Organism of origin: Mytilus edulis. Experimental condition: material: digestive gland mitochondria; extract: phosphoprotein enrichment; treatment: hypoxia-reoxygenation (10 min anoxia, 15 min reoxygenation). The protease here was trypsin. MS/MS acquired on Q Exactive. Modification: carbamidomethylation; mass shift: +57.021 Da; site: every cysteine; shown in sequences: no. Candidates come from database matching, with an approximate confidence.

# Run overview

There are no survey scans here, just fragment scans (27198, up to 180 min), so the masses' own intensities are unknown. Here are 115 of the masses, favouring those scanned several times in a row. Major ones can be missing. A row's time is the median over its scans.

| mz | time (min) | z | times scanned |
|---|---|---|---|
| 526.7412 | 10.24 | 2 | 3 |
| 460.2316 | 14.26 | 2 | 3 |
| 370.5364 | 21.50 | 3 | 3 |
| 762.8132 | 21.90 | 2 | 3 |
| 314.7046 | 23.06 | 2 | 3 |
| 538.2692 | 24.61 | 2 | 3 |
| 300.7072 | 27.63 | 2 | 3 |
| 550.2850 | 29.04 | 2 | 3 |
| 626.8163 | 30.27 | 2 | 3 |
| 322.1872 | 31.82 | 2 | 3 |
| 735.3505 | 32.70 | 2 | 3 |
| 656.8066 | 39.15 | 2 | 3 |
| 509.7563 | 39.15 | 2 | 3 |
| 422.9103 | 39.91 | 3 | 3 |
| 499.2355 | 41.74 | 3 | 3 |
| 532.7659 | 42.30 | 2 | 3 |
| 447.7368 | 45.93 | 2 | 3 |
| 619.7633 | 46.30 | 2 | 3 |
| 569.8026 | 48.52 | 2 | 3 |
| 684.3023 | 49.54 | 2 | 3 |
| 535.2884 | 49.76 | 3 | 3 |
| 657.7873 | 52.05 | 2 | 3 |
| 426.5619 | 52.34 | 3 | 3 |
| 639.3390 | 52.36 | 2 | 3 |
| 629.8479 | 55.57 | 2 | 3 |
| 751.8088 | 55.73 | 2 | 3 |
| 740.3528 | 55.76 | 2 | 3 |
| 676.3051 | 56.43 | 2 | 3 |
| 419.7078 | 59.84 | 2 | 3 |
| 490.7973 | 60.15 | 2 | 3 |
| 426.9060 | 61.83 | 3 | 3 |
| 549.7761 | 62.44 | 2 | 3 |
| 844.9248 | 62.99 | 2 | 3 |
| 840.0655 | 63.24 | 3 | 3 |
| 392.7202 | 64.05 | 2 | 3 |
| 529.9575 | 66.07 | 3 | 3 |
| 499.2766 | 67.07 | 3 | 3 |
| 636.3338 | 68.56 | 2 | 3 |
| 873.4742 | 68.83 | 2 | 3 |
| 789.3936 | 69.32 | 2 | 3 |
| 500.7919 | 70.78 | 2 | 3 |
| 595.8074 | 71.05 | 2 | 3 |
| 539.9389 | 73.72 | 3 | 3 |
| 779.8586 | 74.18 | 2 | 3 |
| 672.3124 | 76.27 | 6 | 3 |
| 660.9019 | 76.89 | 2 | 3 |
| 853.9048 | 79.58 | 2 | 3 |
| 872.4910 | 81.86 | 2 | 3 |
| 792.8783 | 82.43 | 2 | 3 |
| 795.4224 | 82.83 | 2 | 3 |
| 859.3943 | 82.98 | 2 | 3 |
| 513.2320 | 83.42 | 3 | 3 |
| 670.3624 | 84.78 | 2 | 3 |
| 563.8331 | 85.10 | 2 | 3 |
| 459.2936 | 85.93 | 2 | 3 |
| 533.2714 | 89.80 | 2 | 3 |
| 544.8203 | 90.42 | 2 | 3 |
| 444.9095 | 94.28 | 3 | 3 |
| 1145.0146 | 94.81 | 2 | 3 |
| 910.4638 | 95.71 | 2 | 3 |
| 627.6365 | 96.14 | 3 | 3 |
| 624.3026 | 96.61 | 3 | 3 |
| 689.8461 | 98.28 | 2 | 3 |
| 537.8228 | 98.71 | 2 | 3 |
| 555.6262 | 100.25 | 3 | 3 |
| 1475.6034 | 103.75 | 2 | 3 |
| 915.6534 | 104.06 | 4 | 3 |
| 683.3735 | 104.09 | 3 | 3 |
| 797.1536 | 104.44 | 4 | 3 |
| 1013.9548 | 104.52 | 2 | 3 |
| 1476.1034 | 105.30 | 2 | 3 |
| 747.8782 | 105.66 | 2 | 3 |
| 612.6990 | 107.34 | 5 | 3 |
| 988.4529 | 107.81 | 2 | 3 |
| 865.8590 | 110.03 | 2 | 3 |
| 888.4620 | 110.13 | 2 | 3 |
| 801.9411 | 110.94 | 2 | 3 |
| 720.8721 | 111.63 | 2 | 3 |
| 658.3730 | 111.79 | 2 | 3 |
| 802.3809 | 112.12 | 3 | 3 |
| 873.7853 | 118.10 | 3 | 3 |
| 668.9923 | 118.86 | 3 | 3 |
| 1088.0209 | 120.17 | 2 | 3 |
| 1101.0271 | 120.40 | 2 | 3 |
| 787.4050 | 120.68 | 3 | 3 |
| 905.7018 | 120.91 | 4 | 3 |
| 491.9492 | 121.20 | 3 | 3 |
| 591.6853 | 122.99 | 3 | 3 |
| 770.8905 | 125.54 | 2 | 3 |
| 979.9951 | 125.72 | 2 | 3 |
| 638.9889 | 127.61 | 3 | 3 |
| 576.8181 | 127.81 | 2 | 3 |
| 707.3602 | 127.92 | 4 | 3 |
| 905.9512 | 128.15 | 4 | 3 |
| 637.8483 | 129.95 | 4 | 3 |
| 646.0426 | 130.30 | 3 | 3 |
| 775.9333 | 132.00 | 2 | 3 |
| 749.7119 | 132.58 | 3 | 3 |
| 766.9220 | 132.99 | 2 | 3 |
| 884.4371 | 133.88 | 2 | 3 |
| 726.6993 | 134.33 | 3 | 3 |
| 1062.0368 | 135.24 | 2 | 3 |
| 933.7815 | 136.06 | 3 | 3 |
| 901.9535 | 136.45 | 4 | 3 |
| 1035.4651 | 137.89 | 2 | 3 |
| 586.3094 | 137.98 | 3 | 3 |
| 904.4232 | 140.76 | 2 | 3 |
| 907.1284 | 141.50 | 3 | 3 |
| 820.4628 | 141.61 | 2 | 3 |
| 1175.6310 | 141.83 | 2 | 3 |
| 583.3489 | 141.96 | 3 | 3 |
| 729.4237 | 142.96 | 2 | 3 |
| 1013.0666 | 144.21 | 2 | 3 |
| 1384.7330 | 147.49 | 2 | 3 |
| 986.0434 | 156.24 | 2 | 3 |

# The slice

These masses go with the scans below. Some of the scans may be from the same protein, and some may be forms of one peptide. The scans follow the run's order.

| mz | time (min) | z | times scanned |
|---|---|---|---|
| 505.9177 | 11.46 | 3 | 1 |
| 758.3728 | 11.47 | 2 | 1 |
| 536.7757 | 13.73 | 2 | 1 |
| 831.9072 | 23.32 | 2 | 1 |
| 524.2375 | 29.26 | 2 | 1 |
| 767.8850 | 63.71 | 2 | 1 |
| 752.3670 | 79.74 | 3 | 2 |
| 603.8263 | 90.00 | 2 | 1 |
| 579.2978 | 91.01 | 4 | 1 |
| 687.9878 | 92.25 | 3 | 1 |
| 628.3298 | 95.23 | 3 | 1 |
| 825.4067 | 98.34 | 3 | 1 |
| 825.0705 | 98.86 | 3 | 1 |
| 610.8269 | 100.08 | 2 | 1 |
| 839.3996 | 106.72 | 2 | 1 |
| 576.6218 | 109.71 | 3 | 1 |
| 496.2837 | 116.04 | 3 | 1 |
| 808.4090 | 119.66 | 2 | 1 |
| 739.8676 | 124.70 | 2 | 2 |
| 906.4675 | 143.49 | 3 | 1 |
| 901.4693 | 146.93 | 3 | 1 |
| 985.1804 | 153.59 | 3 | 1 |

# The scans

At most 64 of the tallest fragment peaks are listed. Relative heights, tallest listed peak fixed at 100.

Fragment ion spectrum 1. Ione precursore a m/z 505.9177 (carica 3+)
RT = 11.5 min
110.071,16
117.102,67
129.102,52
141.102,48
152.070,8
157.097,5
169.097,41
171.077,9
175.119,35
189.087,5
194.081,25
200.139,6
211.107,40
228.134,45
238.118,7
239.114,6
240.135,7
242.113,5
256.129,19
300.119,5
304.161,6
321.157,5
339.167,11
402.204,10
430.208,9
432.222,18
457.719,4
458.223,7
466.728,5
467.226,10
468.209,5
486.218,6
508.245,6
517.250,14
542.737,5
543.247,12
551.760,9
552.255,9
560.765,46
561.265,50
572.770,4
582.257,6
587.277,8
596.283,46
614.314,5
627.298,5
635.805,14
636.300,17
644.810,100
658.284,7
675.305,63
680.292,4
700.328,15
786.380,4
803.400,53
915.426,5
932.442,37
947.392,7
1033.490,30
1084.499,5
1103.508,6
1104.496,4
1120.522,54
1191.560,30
Ranked matches:
1. VQPASTEKNEQER [0.99]
Identified fragments: internal PA-CO at 141.102, internal PA at 169.097, internal ST-H2O at 171.077, y1 at 175.119, internal ST at 189.087, a2 at 200.139, b2-NH3 at 211.107, b2 at 228.134, internal PAS-H2O at 238.118, internal PAS at 256.129, y2 at 304.161, y6++ at 402.204, y11+++ at 430.208, y3 at 432.222, y7-H2O++ at 457.719, y7++ at 466.728, internal PASTE at 486.218, y8-H2O++ at 508.245, y8++ at 517.250, y4-H2O at 543.247, y9-H2O++ at 551.760, y9-NH3++ at 552.255, y9++ at 560.765, y4 at 561.265, y10-H2O++ at 587.277, y10++ at 596.283, internal PASTEK at 614.314, y11-H2O++ at 635.805, y11-NH3++ at 636.300, y11++ at 644.810, y5-NH3 at 658.284, y5 at 675.305, y12-NH3++ at 700.328, y6-NH3 at 786.380, y6 at 803.400, y7 at 932.442, y8 at 1033.490, y9 at 1120.522, y10 at 1191.560

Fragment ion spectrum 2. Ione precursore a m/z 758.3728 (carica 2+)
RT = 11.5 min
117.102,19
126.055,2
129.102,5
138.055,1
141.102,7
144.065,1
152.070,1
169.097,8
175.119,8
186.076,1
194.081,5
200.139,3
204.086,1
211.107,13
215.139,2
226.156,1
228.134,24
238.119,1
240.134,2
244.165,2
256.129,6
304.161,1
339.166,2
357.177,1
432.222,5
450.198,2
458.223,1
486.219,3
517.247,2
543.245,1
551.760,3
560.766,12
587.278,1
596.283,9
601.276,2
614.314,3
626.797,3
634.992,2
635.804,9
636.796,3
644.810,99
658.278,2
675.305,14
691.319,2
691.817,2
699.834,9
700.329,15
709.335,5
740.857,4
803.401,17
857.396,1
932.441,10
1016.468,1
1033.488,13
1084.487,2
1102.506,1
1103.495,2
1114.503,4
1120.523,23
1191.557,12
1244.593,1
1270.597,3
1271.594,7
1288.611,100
Same neutral mass as scan 1, in a different charge state and at about the same time. Recurring here: scan 1's y7, y8, y8++, y9, y9++, y10, y10++ and y11++.
Ranked matches:
1. VQPASTEKNEQER [0.99]
Identified fragments: internal PA-CO at 141.102, internal PA at 169.097, y1 at 175.119, a2 at 200.139, b2-NH3 at 211.107, b2 at 228.134, internal PAS-H2O at 238.119, internal PAS at 256.129, y2 at 304.161, internal PAST at 357.177, y3 at 432.222, internal PASTE at 486.219, y8++ at 517.247, y9-H2O++ at 551.760, y9++ at 560.766, y10-H2O++ at 587.278, y10++ at 596.283, internal PASTEK at 614.314, y11-H2O++ at 635.804, y11++ at 644.810, y5-NH3 at 658.278, y5 at 675.305, y12-H2O++ at 699.834, y12-NH3++ at 700.329, y6 at 803.401, y7 at 932.441, y8-NH3 at 1016.468, y8 at 1033.488, y9-H2O at 1102.506, y9-NH3 at 1103.495, y9 at 1120.523, y10 at 1191.557, y11-H2O at 1270.597, y11-NH3 at 1271.594, y11 at 1288.611

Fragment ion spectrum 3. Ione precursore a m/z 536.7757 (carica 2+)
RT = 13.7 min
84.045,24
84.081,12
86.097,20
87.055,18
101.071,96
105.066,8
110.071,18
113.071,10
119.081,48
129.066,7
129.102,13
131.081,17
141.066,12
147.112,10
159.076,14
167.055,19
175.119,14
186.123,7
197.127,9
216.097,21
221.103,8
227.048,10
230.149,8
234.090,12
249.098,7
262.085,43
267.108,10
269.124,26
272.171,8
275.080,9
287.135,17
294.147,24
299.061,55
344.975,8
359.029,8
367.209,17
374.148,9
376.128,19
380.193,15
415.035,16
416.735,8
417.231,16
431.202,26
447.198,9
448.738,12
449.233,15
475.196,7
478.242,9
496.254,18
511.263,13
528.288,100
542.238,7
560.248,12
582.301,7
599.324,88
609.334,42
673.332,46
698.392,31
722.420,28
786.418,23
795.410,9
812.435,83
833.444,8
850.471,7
Ranked matches:
1. ASQILEHM(ox)K [0.99]
Identified fragments: imm(E-H2O) at 84.045, imm(K-NH3) at 84.081, imm(L/I) at 86.097, imm(Q) at 101.071, imm(H) at 110.071, y1-H2O at 129.102, a2 at 131.081, b2-H2O at 141.066, y1 at 147.112, b2 at 159.076, y2-CH4SO at 230.149, b3-H2O at 269.124, b3 at 287.135, y2 at 294.147, y3-CH4SO at 367.209, internal LEH at 380.193, y3 at 431.202, y7-H2O++ at 448.738, y7-NH3++ at 449.233, y4-CH4SO at 496.254, y4-H2O at 542.238, y4 at 560.248, y5-CH4SO at 609.334, y5 at 673.332, y6-CH4SO at 722.420, y6 at 786.418, y7-CH4SO at 850.471
Probably mixed in: TCNVAPAGQR/2 at m/z 537.26, with y1 at 175.119, b2 at 262.085, b3 at 376.128, b4 at 475.196, y5 at 528.288, y6 at 599.324, y7 at 698.392, y8 at 812.435

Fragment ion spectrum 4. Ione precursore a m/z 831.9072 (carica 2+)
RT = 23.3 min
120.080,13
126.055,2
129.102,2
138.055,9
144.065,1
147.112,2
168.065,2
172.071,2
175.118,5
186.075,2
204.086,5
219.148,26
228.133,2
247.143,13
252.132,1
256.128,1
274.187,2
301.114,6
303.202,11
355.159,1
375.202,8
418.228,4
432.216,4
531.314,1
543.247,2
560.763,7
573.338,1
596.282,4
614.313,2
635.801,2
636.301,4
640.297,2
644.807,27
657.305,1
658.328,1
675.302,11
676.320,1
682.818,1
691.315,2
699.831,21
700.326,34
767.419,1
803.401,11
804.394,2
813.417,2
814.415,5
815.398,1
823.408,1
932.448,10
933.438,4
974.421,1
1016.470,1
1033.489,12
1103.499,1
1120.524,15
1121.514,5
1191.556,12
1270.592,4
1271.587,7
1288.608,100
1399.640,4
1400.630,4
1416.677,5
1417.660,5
Against scan 1, the neutral mass is about 147.07 Da heavier. The peaks in common include scan 1's y6, y7, y8, y9, y9++, y10, y10++ and y11++. Shifted by that mass: scan 1's b2 to 375.202 (b3 here).
Ranked matches:
1. FVQPASTEKNEQER [0.99]
Identified fragments: imm(F) at 120.080, y1 at 175.118, a2 at 219.148, internal VQ at 228.133, b2 at 247.143, internal PAS at 256.128, b3 at 375.202, y3 at 432.216, y4-H2O at 543.247, y9++ at 560.763, y10++ at 596.282, internal PASTEK at 614.313, y11-H2O++ at 635.801, y11-NH3++ at 636.301, y11++ at 644.807, y5 at 675.302, y12-H2O++ at 699.831, y12-NH3++ at 700.326, y6 at 803.401, y7 at 932.448, y8-NH3 at 1016.470, y8 at 1033.489, y9-NH3 at 1103.499, y9 at 1120.524, y10 at 1191.556, y11-H2O at 1270.592, y11-NH3 at 1271.587, y11 at 1288.608, y12-NH3 at 1399.640, y12 at 1416.677

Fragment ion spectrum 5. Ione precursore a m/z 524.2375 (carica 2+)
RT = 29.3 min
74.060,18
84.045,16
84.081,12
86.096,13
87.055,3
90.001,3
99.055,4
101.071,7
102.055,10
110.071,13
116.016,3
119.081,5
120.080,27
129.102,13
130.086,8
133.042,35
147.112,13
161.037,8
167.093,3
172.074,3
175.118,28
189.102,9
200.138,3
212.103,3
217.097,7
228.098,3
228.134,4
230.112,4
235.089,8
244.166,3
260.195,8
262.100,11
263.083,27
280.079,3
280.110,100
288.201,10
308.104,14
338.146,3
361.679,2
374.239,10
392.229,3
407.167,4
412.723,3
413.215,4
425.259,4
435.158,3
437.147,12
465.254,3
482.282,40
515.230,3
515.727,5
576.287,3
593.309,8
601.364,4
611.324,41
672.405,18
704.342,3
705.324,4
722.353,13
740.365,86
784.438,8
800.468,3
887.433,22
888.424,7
Ranked matches:
1. CFEEGHIR [0.99]
Identified fragments: imm(E-H2O) at 84.045, imm(L/I) at 86.096, imm(E) at 102.055, imm(H) at 110.071, imm(F) at 120.080, a1 at 133.042, y1 at 175.118, a2 at 280.110, y2 at 288.201, b2 at 308.104, y6-H2O++ at 361.679, y3 at 425.259, b3 at 437.147, y4-NH3 at 465.254, y4 at 482.282, p-H2O++ at 515.230, p-NH3++ at 515.727, y5-H2O at 593.309, y5 at 611.324, y6-H2O at 722.353, y6 at 740.365, y7 at 887.433

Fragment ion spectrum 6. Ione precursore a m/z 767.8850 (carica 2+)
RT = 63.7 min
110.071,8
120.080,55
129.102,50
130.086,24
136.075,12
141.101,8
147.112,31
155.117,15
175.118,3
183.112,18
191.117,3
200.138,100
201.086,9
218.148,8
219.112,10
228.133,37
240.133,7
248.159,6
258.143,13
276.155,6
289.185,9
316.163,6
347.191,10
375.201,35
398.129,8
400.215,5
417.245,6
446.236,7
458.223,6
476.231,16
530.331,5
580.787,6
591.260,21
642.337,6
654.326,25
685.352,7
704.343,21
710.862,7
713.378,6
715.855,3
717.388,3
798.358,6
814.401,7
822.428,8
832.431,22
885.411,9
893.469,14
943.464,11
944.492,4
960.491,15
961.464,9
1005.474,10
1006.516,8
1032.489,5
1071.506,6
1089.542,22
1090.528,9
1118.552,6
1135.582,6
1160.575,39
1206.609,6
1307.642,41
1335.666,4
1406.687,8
Ranked matches:
1. NLFAEQKIDEAEK [0.90]
Identified fragments: imm(F) at 120.080, y1-H2O at 129.102, y1-NH3 at 130.086, y1 at 147.112, internal FA-CO at 191.117, a2 at 200.138, internal AE at 201.086, internal FA at 219.112, b2 at 228.133, y2-H2O at 258.143, y2 at 276.155, y3 at 347.191, b3 at 375.201, b4 at 446.236, y4-H2O at 458.223, y4 at 476.231, y10++ at 580.787, y5 at 591.260, y11++ at 654.326, y6 at 704.343, y12++ at 710.862, b7-NH3 at 814.401, y7 at 832.431, y8-NH3 at 943.464, y8 at 960.491, y9 at 1089.542, y10 at 1160.575, y11 at 1307.642
Probably mixed in: KAEAELAYELQAAK/2 at m/z 767.91, with y2 at 218.148, y3 at 289.185, b4 at 400.215, y4 at 417.245, y5 at 530.331, b7 at 713.378, y7 at 822.428, y8 at 893.469, y12 at 1335.666

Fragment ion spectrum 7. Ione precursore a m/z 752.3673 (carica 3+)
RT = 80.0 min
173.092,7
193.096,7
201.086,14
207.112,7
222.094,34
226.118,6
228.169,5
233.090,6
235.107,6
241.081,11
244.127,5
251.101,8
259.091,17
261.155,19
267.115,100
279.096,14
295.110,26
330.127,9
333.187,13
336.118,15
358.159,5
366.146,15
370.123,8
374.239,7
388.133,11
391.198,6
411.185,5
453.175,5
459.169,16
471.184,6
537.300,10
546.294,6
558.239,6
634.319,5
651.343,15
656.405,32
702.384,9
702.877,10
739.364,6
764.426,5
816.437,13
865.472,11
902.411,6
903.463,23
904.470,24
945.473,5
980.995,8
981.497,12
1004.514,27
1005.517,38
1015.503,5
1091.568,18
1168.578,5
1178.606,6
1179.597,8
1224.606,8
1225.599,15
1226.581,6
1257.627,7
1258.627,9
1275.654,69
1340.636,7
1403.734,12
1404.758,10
Ranked matches:
1. MYAEEEVKPSPETINYLNK [0.99]
Identified fragments: internal AE-CO at 173.092, internal AE at 201.086, internal YA-CO at 207.112, internal VK at 228.169, internal YA at 235.107, internal EE-H2O at 241.081, y2-NH3 at 244.127, internal EE at 259.091, y2 at 261.155, a2 at 267.115, b2 at 295.110, internal AEE at 330.127, internal EEV at 358.159, b3 at 366.146, internal EEE-H2O at 370.123, y3 at 374.239, internal EEE at 388.133, internal INY at 391.198, internal PSPE at 411.185, internal AEEE at 459.169, y4 at 537.300, y9++ at 546.294, y5-NH3 at 634.319, y5 at 651.343, y6 at 764.426, y14++ at 816.437, y7 at 865.472, y16++ at 945.473, y17++ at 980.995, y17++ 13C at 981.497, y9 at 1091.568, y10 at 1178.606, y11-NH3 at 1258.627, y11 at 1275.654
Probably mixed in: YDGYTSCPLITGR/2 at m/z 751.85, with b2 at 279.096, y3 at 333.187, b3 at 336.118, y6 at 656.405, y8 at 903.463, y9 at 1004.514, y11 at 1224.606

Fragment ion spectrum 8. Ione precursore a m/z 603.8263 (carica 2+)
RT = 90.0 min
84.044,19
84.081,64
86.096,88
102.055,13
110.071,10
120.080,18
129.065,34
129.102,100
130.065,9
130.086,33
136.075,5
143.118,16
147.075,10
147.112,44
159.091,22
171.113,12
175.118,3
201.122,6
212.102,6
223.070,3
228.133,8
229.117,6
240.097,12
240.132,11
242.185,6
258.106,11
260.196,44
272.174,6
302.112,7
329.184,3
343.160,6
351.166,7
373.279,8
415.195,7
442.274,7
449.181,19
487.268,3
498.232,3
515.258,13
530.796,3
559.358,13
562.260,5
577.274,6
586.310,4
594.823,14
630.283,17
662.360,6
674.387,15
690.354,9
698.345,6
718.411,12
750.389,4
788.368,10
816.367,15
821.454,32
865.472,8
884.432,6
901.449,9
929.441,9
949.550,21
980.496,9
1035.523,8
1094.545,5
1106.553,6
Ranked matches:
1. EQKFDWILK [0.99]
Identified fragments: imm(E-H2O) at 84.044, imm(K-NH3) at 84.081, imm(L/I) at 86.096, a1 at 102.055, imm(F) at 120.080, y1-H2O at 129.102, y1-NH3 at 130.086, y1 at 147.112, imm(W) at 159.091, b2-H2O at 240.097, y2-H2O at 242.185, b2 at 258.106, y2 at 260.196, internal DW at 302.112, y5-NH3++ at 329.184, y3 at 373.279, internal DWI at 415.195, internal FDW at 449.181, b4-H2O at 515.258, y8-NH3++ at 530.796, y4 at 559.358, internal FDWI at 562.260, internal KFDW at 577.274, p-H2O++ at 594.823, b5-H2O at 630.283, y5 at 674.387, b6-H2O at 816.367, y6 at 821.454, b7-H2O at 929.441, y7 at 949.550

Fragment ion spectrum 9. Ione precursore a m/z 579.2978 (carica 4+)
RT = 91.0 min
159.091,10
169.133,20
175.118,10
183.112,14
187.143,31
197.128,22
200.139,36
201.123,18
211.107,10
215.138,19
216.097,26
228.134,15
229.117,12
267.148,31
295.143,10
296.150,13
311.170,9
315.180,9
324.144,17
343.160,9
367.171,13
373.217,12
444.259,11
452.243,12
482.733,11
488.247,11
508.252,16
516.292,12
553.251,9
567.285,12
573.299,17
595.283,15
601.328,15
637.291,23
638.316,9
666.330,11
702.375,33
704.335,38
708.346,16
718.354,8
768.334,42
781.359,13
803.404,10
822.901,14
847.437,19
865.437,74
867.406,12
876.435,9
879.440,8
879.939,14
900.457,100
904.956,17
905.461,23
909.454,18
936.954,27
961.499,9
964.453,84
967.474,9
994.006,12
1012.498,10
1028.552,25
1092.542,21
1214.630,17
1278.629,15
Ranked matches:
1. LTNLDLTQHWKPVMEVM(ox)SR [0.98]
Identified fragments: imm(W) at 159.091, y1 at 175.118, a2 at 187.143, b2-H2O at 197.128, b2 at 215.138, b3-H2O at 311.170, internal NLD at 343.160, internal TQH at 367.171, y8++ at 482.733, y4 at 508.252, internal TQHW at 553.251, y5-CH4SO at 573.299, y5 at 637.291, y6-CH4SO at 704.335, y11++ at 708.346, y6 at 768.334, y7-CH4SO at 803.404, y13++ at 822.901, y14-CH4SO++ at 847.437, y7 at 867.406, y14++ at 879.440, y14++ 13C at 879.939, y8-CH4SO at 900.457, y15-CH4SO++ at 904.956, y15-CH4SO++ 13C at 905.461, y15++ at 936.954, y8 at 964.453, y9-CH4SO at 1028.552, y9 at 1092.542, y10-CH4SO at 1214.630, y10 at 1278.629
Probably mixed in: FFYTLDTPR/2 at m/z 580.29, with b2 at 295.143, y3 at 373.217, y4 at 488.247, y5 at 601.328, y6 at 702.375, y7 at 865.437

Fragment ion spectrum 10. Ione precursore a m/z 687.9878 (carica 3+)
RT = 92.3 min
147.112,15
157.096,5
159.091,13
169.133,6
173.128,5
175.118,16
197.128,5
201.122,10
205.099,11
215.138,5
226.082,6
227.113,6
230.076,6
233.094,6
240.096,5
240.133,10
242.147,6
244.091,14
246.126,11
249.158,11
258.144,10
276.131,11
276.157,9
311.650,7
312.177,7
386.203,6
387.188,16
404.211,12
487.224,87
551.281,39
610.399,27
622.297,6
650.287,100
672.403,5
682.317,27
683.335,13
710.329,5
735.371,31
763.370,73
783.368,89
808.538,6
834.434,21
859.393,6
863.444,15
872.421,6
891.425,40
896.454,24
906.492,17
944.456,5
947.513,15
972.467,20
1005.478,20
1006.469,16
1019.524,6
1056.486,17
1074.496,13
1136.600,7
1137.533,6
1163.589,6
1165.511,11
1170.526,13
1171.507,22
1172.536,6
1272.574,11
Ranked matches:
1. SRQDYIQNCITMFQEK picked at isotope +1 [0.98]
Identified fragments: y1 at 147.112, internal IT-H2O at 197.128, internal TM-CO at 205.099, internal IT at 215.138, b2-NH3 at 227.113, internal TM at 233.094, internal IQ at 242.147, internal QD at 244.091, y2-H2O at 258.144, internal FQ at 276.131, y2 at 276.157, y3-H2O at 386.203, y3-NH3 at 387.188, y3 at 404.211, b4 at 487.224, y4 at 551.281, b5 at 650.287, y5 at 682.317, a6 at 735.371, b6 at 763.370, y6 at 783.368, b7 at 891.425, y7 at 896.454, b8 at 1005.478, y8 at 1056.486, b9 at 1165.511, y9 at 1170.526

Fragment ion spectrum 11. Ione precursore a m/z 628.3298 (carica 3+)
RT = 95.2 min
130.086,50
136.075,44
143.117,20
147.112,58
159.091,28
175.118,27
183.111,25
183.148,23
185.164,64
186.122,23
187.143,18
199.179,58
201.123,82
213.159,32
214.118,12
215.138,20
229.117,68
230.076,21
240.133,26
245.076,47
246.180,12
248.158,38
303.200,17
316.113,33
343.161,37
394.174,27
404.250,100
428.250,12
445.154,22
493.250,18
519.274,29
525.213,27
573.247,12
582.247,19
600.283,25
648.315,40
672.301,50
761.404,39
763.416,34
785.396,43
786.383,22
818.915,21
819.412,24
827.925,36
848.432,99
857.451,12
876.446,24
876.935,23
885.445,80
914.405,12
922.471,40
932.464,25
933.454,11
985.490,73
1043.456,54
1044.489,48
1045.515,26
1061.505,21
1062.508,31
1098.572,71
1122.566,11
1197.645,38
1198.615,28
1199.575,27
Ranked matches:
1. IDEAEKVLHSIEDTGVK [0.99]
Identified fragments: y1-NH3 at 130.086, y1 at 147.112, internal VL-CO at 185.164, a2 at 201.123, internal VL at 213.159, b2 at 229.117, internal DE at 245.076, y2 at 246.180, y3 at 303.200, internal DEA at 316.113, y4 at 404.250, internal AEKV at 428.250, internal DEAE at 445.154, y9++ at 493.250, y5 at 519.274, y6 at 648.315, y7 at 761.404, y14++ at 763.416, b7 at 785.396, y15-H2O++ at 818.915, b15++ at 819.412, y15++ at 827.925, y8 at 848.432, y16-H2O++ at 876.446, y16-NH3++ at 876.935, y16++ at 885.445, y9 at 985.490, y10 at 1098.572, b10 at 1122.566, y11 at 1197.645

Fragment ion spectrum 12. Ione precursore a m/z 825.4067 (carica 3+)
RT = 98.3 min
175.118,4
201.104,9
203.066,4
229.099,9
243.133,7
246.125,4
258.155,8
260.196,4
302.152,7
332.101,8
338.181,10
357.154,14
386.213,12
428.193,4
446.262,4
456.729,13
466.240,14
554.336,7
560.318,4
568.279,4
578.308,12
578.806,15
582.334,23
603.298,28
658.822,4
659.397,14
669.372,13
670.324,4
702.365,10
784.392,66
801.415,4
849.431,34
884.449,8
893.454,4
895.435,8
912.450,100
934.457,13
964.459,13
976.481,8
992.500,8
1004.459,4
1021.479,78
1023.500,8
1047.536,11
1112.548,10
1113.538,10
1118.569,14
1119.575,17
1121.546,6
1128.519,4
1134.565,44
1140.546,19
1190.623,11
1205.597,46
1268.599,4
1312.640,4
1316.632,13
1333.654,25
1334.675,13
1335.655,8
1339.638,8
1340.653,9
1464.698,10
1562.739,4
Ranked matches:
1. TRQPVSDQPMQALGDFVHQYR picked at isotope +1 [0.99]
Identified fragments: y1 at 175.118, internal PM-CO at 201.104, internal SD at 203.066, internal PM at 229.099, b2 at 258.155, y4++ at 302.152, y2 at 338.181, b3 at 386.213, internal PMQA at 428.193, b8++ at 456.729, y3 at 466.240, a5 at 554.336, b5 at 582.334, y4 at 603.298, y11-NH3++ at 658.822, b6 at 669.372, b12++ at 670.324, y5 at 702.365, b7 at 784.392, y6 at 849.431, a8 at 884.449, b8 at 912.450, y7 at 964.459, y8-NH3 at 1004.459, y8 at 1021.479, a10 at 1112.548, y9 at 1134.565, b10 at 1140.546, y10 at 1205.597, b11 at 1268.599, y11-NH3 at 1316.632, y11 at 1333.654, b12 at 1339.638, y12 at 1464.698

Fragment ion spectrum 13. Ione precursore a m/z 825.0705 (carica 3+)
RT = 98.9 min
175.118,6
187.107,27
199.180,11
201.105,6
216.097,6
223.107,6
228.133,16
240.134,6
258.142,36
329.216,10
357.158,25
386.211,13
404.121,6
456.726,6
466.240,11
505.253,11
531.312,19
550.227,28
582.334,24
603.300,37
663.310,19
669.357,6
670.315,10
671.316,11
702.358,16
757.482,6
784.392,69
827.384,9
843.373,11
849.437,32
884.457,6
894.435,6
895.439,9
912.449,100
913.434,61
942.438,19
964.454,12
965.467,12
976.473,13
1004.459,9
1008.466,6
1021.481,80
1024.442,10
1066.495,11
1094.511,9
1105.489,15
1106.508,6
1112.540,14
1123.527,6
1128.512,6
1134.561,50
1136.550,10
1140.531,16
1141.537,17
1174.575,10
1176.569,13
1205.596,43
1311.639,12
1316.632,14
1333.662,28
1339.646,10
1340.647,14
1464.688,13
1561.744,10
Ranked matches:
1. TRQPVSDQPMQALGDFVHQYR [0.99]
Identified fragments: y1 at 175.118, internal VS at 187.107, internal QPM at 357.158, b3 at 386.211, b8++ at 456.726, y3 at 466.240, b9++ at 505.253, b5 at 582.334, y4 at 603.300, b6 at 669.357, b12++ at 670.315, y5 at 702.358, b7 at 784.392, y6 at 849.437, a8 at 884.457, b8-H2O at 894.435, b8-NH3 at 895.439, b8 at 912.449, y7 at 964.454, y8-NH3 at 1004.459, y8 at 1021.481, a10 at 1112.540, b10-NH3 at 1123.527, y9 at 1134.561, b10 at 1140.531, b20-NH3++ at 1141.537, y10 at 1205.596, a12 at 1311.639, y11-NH3 at 1316.632, y11 at 1333.662, b12 at 1339.646, b12 13C at 1340.647, y12 at 1464.688, y13 at 1561.744

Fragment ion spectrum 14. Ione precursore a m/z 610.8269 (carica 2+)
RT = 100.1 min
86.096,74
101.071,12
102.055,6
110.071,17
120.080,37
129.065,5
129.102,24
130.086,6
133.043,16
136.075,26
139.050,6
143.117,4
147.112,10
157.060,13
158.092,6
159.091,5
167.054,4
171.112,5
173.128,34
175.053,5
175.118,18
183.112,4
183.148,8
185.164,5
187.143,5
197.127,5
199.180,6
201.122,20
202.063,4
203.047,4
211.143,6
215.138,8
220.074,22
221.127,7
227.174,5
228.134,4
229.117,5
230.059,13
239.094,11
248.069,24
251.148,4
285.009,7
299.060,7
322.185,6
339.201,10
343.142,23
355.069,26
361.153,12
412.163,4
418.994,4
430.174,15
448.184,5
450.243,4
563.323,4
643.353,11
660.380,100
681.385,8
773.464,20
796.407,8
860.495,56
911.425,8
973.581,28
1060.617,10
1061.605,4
Ranked matches:
1. CSLSLPLQFR [0.99]
Identified fragments: imm(L/I) at 86.096, imm(Q) at 101.071, imm(F) at 120.080, a1 at 133.043, y1-NH3 at 158.092, internal SL-CO at 173.128, y1 at 175.118, internal SL-H2O at 183.112, internal LP-CO at 183.148, internal SL at 201.122, internal LP at 211.143, a2 at 220.074, b2-H2O at 230.059, b2 at 248.069, y2 at 322.185, internal PLQ at 339.201, b3-H2O at 343.142, b3 at 361.153, b4-H2O at 430.174, b4 at 448.184, y3 at 450.243, y4 at 563.323, y5-NH3 at 643.353, y5 at 660.380, y6 at 773.464, y7 at 860.495, y8 at 973.581, y9 at 1060.617

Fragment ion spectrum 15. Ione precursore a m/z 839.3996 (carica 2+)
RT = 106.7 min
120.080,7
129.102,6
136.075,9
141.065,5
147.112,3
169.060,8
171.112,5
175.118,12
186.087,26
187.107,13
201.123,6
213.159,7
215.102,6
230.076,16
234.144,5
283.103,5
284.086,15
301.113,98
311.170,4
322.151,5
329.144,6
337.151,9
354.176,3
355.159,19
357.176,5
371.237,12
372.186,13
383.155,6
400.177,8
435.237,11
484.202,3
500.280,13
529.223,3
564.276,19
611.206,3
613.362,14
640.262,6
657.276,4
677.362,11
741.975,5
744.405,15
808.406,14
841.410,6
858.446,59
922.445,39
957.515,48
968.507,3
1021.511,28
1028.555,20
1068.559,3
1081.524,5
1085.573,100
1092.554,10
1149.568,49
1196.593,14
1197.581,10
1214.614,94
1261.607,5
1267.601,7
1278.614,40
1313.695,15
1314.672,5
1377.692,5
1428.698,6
Ranked matches:
1. ANDVEGAVNMLELM(ox)R [0.99]
Identified fragments: b2-NH3 at 169.060, internal AV at 171.112, y1 at 175.118, b2 at 186.087, internal DV-CO at 187.107, internal DV at 215.102, internal ND at 230.076, b3-H2O at 283.103, b3-NH3 at 284.086, b3 at 301.113, y2 at 322.151, internal NDV at 329.144, internal VEGA at 357.176, y3-CH4SO at 371.237, a4 at 372.186, b4-NH3 at 383.155, b4 at 400.177, y3 at 435.237, y4-CH4SO at 500.280, b5 at 529.223, y4 at 564.276, y5-CH4SO at 613.362, b7-NH3 at 640.262, b7 at 657.276, y5 at 677.362, y6-CH4SO at 744.405, y6 at 808.406, y7-CH4SO at 858.446, y7 at 922.445, y8-CH4SO at 957.515, y8 at 1021.511, y9-CH4SO at 1028.555, y10-CH4SO at 1085.573, y9 at 1092.554, y10 at 1149.568, y11-CH4SO at 1214.614, y11 at 1278.614, y12 at 1377.692

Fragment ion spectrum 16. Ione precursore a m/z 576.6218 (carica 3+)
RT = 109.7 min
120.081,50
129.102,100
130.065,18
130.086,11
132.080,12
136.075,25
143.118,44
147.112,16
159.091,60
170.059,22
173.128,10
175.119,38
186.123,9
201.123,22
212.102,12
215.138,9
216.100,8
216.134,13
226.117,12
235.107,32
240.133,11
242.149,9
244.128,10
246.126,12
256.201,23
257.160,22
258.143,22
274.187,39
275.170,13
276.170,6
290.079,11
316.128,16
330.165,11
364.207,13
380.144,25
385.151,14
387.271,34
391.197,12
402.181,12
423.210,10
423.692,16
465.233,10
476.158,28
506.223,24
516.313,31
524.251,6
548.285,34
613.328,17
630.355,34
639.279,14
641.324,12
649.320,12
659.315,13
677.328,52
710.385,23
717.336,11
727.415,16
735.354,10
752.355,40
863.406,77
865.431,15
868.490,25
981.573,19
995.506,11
Ranked matches:
1. MKYTDLIWECIQK [0.99]
Identified fragments: y1-H2O at 129.102, y1-NH3 at 130.086, imm(Y) at 136.075, y1 at 147.112, imm(W) at 159.091, b3++ at 212.102, y2-H2O at 257.160, y2-NH3 at 258.143, y2 at 275.170, y5-H2O++ at 330.165, internal YTD at 380.144, internal CIQ at 402.181, b3 at 423.210, y6-NH3++ at 423.692, internal WEC at 476.158, b4 at 524.251, y4 at 548.285, b5 at 639.279, y5-H2O at 659.315, y5 at 677.328, b6 at 752.355, y6 at 863.406

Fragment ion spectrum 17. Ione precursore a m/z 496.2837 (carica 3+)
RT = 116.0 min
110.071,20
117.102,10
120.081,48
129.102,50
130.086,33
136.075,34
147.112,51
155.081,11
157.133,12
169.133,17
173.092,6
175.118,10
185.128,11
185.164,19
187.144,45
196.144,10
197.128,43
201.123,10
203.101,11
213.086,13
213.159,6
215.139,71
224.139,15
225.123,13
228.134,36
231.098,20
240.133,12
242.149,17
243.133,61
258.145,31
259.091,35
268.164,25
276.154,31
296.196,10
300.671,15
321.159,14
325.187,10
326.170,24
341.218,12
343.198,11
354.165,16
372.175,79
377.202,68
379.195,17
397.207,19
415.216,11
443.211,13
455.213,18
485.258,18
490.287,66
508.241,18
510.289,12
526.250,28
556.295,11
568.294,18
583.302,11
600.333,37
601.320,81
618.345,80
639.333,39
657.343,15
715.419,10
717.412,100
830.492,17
Ranked matches:
1. IEELATLVQLTEK [0.99]
Identified fragments: y1-H2O at 129.102, y1-NH3 at 130.086, y1 at 147.112, internal AT-H2O at 155.081, internal LA-CO at 157.133, internal AT at 173.092, internal LA at 185.128, internal LV-CO at 185.164, internal TE-CO at 203.101, internal TE-H2O at 213.086, internal LV at 213.159, a2 at 215.139, b2-H2O at 225.123, internal VQ at 228.134, internal TE at 231.098, internal QL at 242.149, b2 at 243.133, y2-H2O at 258.145, internal EE at 259.091, y2 at 276.154, y5-H2O++ at 300.671, internal QLT-H2O at 325.187, internal LVQ at 341.218, internal QLT at 343.198, b3-H2O at 354.165, b3 at 372.175, y3 at 377.202, internal ELAT at 415.216, internal EELA at 443.211, b4 at 485.258, y4 at 490.287, b5 at 556.295, y5-H2O at 600.333, y5-NH3 at 601.320, y5 at 618.345, b6-H2O at 639.333, b6 at 657.343, y6 at 717.412, y7 at 830.492

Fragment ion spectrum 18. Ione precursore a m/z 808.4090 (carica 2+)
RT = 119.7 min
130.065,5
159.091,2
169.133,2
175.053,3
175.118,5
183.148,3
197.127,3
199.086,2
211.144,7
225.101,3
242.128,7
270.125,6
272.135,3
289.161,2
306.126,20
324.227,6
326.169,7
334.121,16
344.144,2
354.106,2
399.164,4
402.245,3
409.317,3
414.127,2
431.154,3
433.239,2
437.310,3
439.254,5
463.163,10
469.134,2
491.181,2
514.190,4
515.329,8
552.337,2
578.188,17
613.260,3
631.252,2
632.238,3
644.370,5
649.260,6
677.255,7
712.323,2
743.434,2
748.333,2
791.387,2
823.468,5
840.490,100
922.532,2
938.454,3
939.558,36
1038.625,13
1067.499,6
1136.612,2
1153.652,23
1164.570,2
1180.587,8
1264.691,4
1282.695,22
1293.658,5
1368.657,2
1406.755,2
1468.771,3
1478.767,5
Ranked matches:
1. M(ox)WEDVVPVEIINR [0.99]
Identified fragments: imm(W) at 159.091, internal VP-CO at 169.133, y1 at 175.118, internal VP at 197.127, b2-CH4SO at 270.125, y2-NH3 at 272.135, y2 at 289.161, a2 at 306.126, internal PVE at 326.169, b2 at 334.121, internal EDV at 344.144, b3-CH4SO at 399.164, y3 at 402.245, internal WED at 431.154, internal PVEI at 439.254, b3 at 463.163, b4-CH4SO at 514.190, y4 at 515.329, internal PVEII at 552.337, b4 at 578.188, b5-CH4SO at 613.260, y5 at 644.370, a5 at 649.260, b5 at 677.255, b6-CH4SO at 712.323, y6 at 743.434, y7-NH3 at 823.468, y7 at 840.490, y8-NH3 at 922.532, y8 at 939.558, y9 at 1038.625, y10 at 1153.652, y11-H2O at 1264.691, y11 at 1282.695, y12 at 1468.771
Probably mixed in: LPLIIEFTQESAQK/2 at m/z 808.95, with b2 at 211.144, b3 at 324.227, y4 at 433.239, b4 at 437.310, y7 at 791.387, y8 at 938.454, y9 at 1067.499, y10 at 1180.587, y11 at 1293.658, y12 at 1406.755

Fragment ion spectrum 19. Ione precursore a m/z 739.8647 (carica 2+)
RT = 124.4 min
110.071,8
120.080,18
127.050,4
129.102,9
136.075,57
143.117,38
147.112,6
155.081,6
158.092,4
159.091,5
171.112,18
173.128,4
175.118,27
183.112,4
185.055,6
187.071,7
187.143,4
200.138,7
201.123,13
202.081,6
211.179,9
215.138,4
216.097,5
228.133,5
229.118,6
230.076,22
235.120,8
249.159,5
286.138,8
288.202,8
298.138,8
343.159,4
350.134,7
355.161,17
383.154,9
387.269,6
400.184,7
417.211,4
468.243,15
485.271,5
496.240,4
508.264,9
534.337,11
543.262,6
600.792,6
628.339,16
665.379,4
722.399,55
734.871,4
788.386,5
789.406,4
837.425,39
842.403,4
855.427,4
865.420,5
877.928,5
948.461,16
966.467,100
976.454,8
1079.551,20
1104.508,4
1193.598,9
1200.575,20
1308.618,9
Ranked matches:
1. GLDNIEDGMFVLR [0.99]
Identified fragments: imm(F) at 120.080, a2 at 143.117, y1-NH3 at 158.092, b2 at 171.112, y1 at 175.118, internal NI-CO at 200.138, internal LD-CO at 201.123, internal DN-CO at 202.081, internal NI at 228.133, internal LD at 229.118, internal DN at 230.076, b3 at 286.138, y2 at 288.202, internal LDN at 343.159, b4-NH3 at 383.154, y3 at 387.269, b4 at 400.184, b5-NH3 at 496.240, y4 at 534.337, y5 at 665.379, y6 at 722.399, y7 at 837.425, y8-H2O at 948.461, y8 at 966.467, y9 at 1079.551, y10 at 1193.598, y11 at 1308.618

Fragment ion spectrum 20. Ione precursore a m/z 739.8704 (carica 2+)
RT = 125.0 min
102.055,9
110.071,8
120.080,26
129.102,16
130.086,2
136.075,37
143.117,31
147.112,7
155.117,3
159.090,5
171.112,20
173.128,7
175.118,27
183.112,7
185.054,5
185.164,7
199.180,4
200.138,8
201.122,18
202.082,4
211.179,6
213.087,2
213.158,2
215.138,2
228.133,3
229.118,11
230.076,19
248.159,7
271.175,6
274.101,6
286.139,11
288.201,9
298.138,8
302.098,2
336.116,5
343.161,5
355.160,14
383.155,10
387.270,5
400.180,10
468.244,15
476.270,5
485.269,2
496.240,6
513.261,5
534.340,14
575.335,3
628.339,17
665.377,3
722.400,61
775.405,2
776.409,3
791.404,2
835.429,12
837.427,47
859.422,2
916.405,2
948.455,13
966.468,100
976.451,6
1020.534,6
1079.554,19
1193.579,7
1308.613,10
Same precursor as scan 19. Shared peaks include scan 19's y3, y4, y5, y6, y7, y8, y9 and y11.
Ranked matches:
1. GLDNIEDGMFVLR [0.99]
Identified fragments: imm(E) at 102.055, imm(F) at 120.080, a2 at 143.117, b2 at 171.112, y1 at 175.118, internal VL-CO at 185.164, internal NI-CO at 200.138, internal LD-CO at 201.122, internal DN-CO at 202.082, internal VL at 213.158, internal NI at 228.133, internal LD at 229.118, internal DN at 230.076, y2-NH3 at 271.175, b3 at 286.139, y2 at 288.201, internal EDG at 302.098, internal LDN at 343.161, b4-NH3 at 383.155, y3 at 387.270, b4 at 400.180, a5 at 485.269, b5-NH3 at 496.240, b5 at 513.261, y4 at 534.340, y5 at 665.377, y6 at 722.400, y7 at 837.427, y8-H2O at 948.455, y8 at 966.468, y9 at 1079.554, y11 at 1308.613

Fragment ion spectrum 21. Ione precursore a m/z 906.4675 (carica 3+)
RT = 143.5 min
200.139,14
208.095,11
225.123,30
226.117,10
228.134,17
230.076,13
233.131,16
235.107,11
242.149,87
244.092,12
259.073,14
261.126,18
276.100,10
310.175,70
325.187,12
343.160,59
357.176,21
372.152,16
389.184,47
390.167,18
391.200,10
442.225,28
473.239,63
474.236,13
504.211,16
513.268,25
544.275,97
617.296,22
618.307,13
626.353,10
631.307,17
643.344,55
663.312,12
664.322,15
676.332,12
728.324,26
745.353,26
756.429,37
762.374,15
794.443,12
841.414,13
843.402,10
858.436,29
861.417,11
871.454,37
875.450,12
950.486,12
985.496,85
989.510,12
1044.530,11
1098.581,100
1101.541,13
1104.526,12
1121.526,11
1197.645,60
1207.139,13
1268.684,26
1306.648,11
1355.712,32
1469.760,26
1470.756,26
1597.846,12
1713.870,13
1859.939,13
Ranked matches:
1. LQM(ox)LENIFDKNSAVLNDIVAYYK [0.99]
Identified fragments: internal NI-CO at 200.139, b2-NH3 at 225.123, internal NI at 228.134, internal ND at 230.076, internal M(ox)L-CO at 233.131, internal AY at 235.107, b2 at 242.149, internal EN at 244.092, internal M(ox)L at 261.126, internal QM(ox) at 276.100, y2 at 310.175, b3-CH4SO at 325.187, internal LND at 343.160, internal LEN at 357.176, b3 at 389.184, internal M(ox)LE at 390.167, internal FDK at 391.200, internal VLND at 442.225, y3 at 473.239, internal M(ox)LEN at 504.211, y4 at 544.275, b5 at 631.307, y5 at 643.344, b6-NH3 at 728.324, b6 at 745.353, y6 at 756.429, b7-CH4SO at 794.443, b7-NH3 at 841.414, b7 at 858.436, y7 at 871.454, y8 at 985.496, y9 at 1098.581, y10 at 1197.645, y11 at 1268.684, y12 at 1355.712, y13 at 1469.760, y13 13C at 1470.756, y14 at 1597.846, y16 at 1859.939

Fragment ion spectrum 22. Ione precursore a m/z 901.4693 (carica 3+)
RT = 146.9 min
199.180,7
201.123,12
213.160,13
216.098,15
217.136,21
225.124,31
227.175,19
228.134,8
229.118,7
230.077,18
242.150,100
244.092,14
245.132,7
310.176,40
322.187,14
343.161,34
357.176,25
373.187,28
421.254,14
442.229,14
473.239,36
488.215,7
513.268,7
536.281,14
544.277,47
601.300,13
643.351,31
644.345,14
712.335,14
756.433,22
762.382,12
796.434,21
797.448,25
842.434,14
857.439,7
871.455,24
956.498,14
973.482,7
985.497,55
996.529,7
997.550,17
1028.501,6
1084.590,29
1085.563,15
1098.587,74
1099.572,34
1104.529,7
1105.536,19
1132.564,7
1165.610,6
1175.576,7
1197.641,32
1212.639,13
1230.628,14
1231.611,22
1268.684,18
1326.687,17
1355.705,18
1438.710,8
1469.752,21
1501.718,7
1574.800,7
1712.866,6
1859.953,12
Ranked matches:
1. LQMLENIFDKNSAVLNDIVAYYK picked at isotope +1 [0.99]
Identified fragments: internal DI-CO at 201.123, internal VL at 213.160, internal EN-CO at 216.098, internal ML-CO at 217.136, b2-NH3 at 225.124, internal NI at 228.134, internal DI at 229.118, internal ND at 230.077, b2 at 242.150, internal EN at 244.092, internal ML at 245.132, y2 at 310.176, internal LND at 343.161, internal LEN at 357.176, b3 at 373.187, internal VLND at 442.229, y3 at 473.239, internal MLEN at 488.215, y4 at 544.277, y5 at 643.351, b6-NH3 at 712.335, y6 at 756.433, b7 at 842.434, y7 at 871.455, b17++ at 973.482, y8 at 985.497, y9 at 1098.587, y19-H2O++ at 1099.572, b9 at 1104.529, b9 13C at 1105.536, y10 at 1197.641, y21++ at 1230.628, y11 at 1268.684, y12 at 1355.705, y13 at 1469.752, y15 at 1712.866, y16 at 1859.953

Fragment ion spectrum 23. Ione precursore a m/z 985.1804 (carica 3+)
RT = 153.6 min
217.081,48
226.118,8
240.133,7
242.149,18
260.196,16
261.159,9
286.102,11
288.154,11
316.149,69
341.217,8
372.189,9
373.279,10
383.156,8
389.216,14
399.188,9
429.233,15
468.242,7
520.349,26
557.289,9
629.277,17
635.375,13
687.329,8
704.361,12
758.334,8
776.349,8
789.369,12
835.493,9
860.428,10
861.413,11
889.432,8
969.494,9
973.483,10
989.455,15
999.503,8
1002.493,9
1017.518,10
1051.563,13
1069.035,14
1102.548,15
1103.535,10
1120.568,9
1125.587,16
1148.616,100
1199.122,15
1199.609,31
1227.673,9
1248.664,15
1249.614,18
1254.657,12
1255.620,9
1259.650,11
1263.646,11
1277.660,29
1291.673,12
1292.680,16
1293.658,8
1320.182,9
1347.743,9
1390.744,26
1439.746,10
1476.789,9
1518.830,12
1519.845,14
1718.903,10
Ranked matches:
1. TDVLQFLAESMAEKLEPSESIDFLLK [0.90]
Identified fragments: b2 at 217.081, internal LQ at 242.149, y2 at 260.196, internal FL at 261.159, a3 at 288.154, b3 at 316.149, internal VLQ at 341.217, y3 at 373.279, internal LQF at 389.216, b4 at 429.233, y4 at 520.349, b5 at 557.289, internal PSESID at 629.277, y5 at 635.375, b6-NH3 at 687.329, b6 at 704.361, y7 at 835.493, b9-H2O at 999.503, b9 at 1017.518, y9 at 1051.563, y19++ at 1069.035, b20++ at 1103.535, y20++ at 1125.587, y10 at 1148.616, y21++ at 1199.122, y11-H2O at 1259.650, y11 at 1277.660, y12 at 1390.744, y13 at 1518.830, y13 13C at 1519.845, y15 at 1718.903

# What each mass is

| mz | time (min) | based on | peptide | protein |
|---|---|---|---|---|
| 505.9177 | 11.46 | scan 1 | VQPASTEKNEQER | LRPPRC (A0A8S3TNW7) |
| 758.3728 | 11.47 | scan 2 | VQPASTEKNEQER | LRPPRC (A0A8S3TNW7) |
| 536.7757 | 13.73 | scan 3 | ASQILEHM(ox)K | LRPPRC (A0A8S3TNW7) |
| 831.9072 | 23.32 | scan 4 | FVQPASTEKNEQER | LRPPRC (A0A8S3TNW7) |
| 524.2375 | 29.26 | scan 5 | CFEEGHIR | LRPPRC (A0A8S3TNW7) |
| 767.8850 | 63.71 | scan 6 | NLFAEQKIDEAEK | a variant or close relative of LRPPRC (A0A8S3TNW7) |
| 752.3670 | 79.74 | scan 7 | MYAEEEVKPSPETINYLNK | LRPPRC (A0A8S3TNW7) |
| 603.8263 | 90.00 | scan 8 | EQKFDWILK | LRPPRC (A0A8S3TNW7) |
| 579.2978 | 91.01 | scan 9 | LTNLDLTQHWKPVMEVM(ox)SR | LRPPRC (A0A8S3TNW7) |
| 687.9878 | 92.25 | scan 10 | SRQDYIQNCITMFQEK picked at isotope +1 | LRPPRC (A0A8S3TNW7) |
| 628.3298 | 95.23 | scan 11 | IDEAEKVLHSIEDTGVK | LRPPRC (A0A8S3TNW7) |
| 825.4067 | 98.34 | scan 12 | TRQPVSDQPMQALGDFVHQYR picked at isotope +1 | LRPPRC (A0A8S3TNW7) |
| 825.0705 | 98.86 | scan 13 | TRQPVSDQPMQALGDFVHQYR | LRPPRC (A0A8S3TNW7) |
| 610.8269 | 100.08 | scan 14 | CSLSLPLQFR | LRPPRC (A0A8S3TNW7) |
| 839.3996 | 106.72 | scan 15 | ANDVEGAVNMLELM(ox)R | LRPPRC (A0A8S3TNW7) |
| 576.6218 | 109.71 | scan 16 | MKYTDLIWECIQK | LRPPRC (A0A8S3TNW7) |
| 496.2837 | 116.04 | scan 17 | IEELATLVQLTEK | LRPPRC (A0A8S3TNW7) |
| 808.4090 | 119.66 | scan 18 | M(ox)WEDVVPVEIINR | LRPPRC (A0A8S3TNW7) |
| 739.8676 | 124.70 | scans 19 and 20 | GLDNIEDGMFVLR | LRPPRC (A0A8S3TNW7) |
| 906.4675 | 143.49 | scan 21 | LQM(ox)LENIFDKNSAVLNDIVAYYK | LRPPRC (A0A8S3TNW7) |
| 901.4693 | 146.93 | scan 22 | LQMLENIFDKNSAVLNDIVAYYK picked at isotope +1 | LRPPRC (A0A8S3TNW7) |
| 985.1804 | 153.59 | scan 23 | TDVLQFLAESMAEKLEPSESIDFLLK | LRPPRC (A0A8S3TNW7) |

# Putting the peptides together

- Scans 1, 2, 3, 4, 5, 6, 7, 8, 9, 10, 11, 12, 13, 14, 15, 16, 17, 18, 19, 20, 21, 22 and 23: 19 peptides of LRPPRC (MEDL_48051, A0A8S3TNW7) or of its close relatives.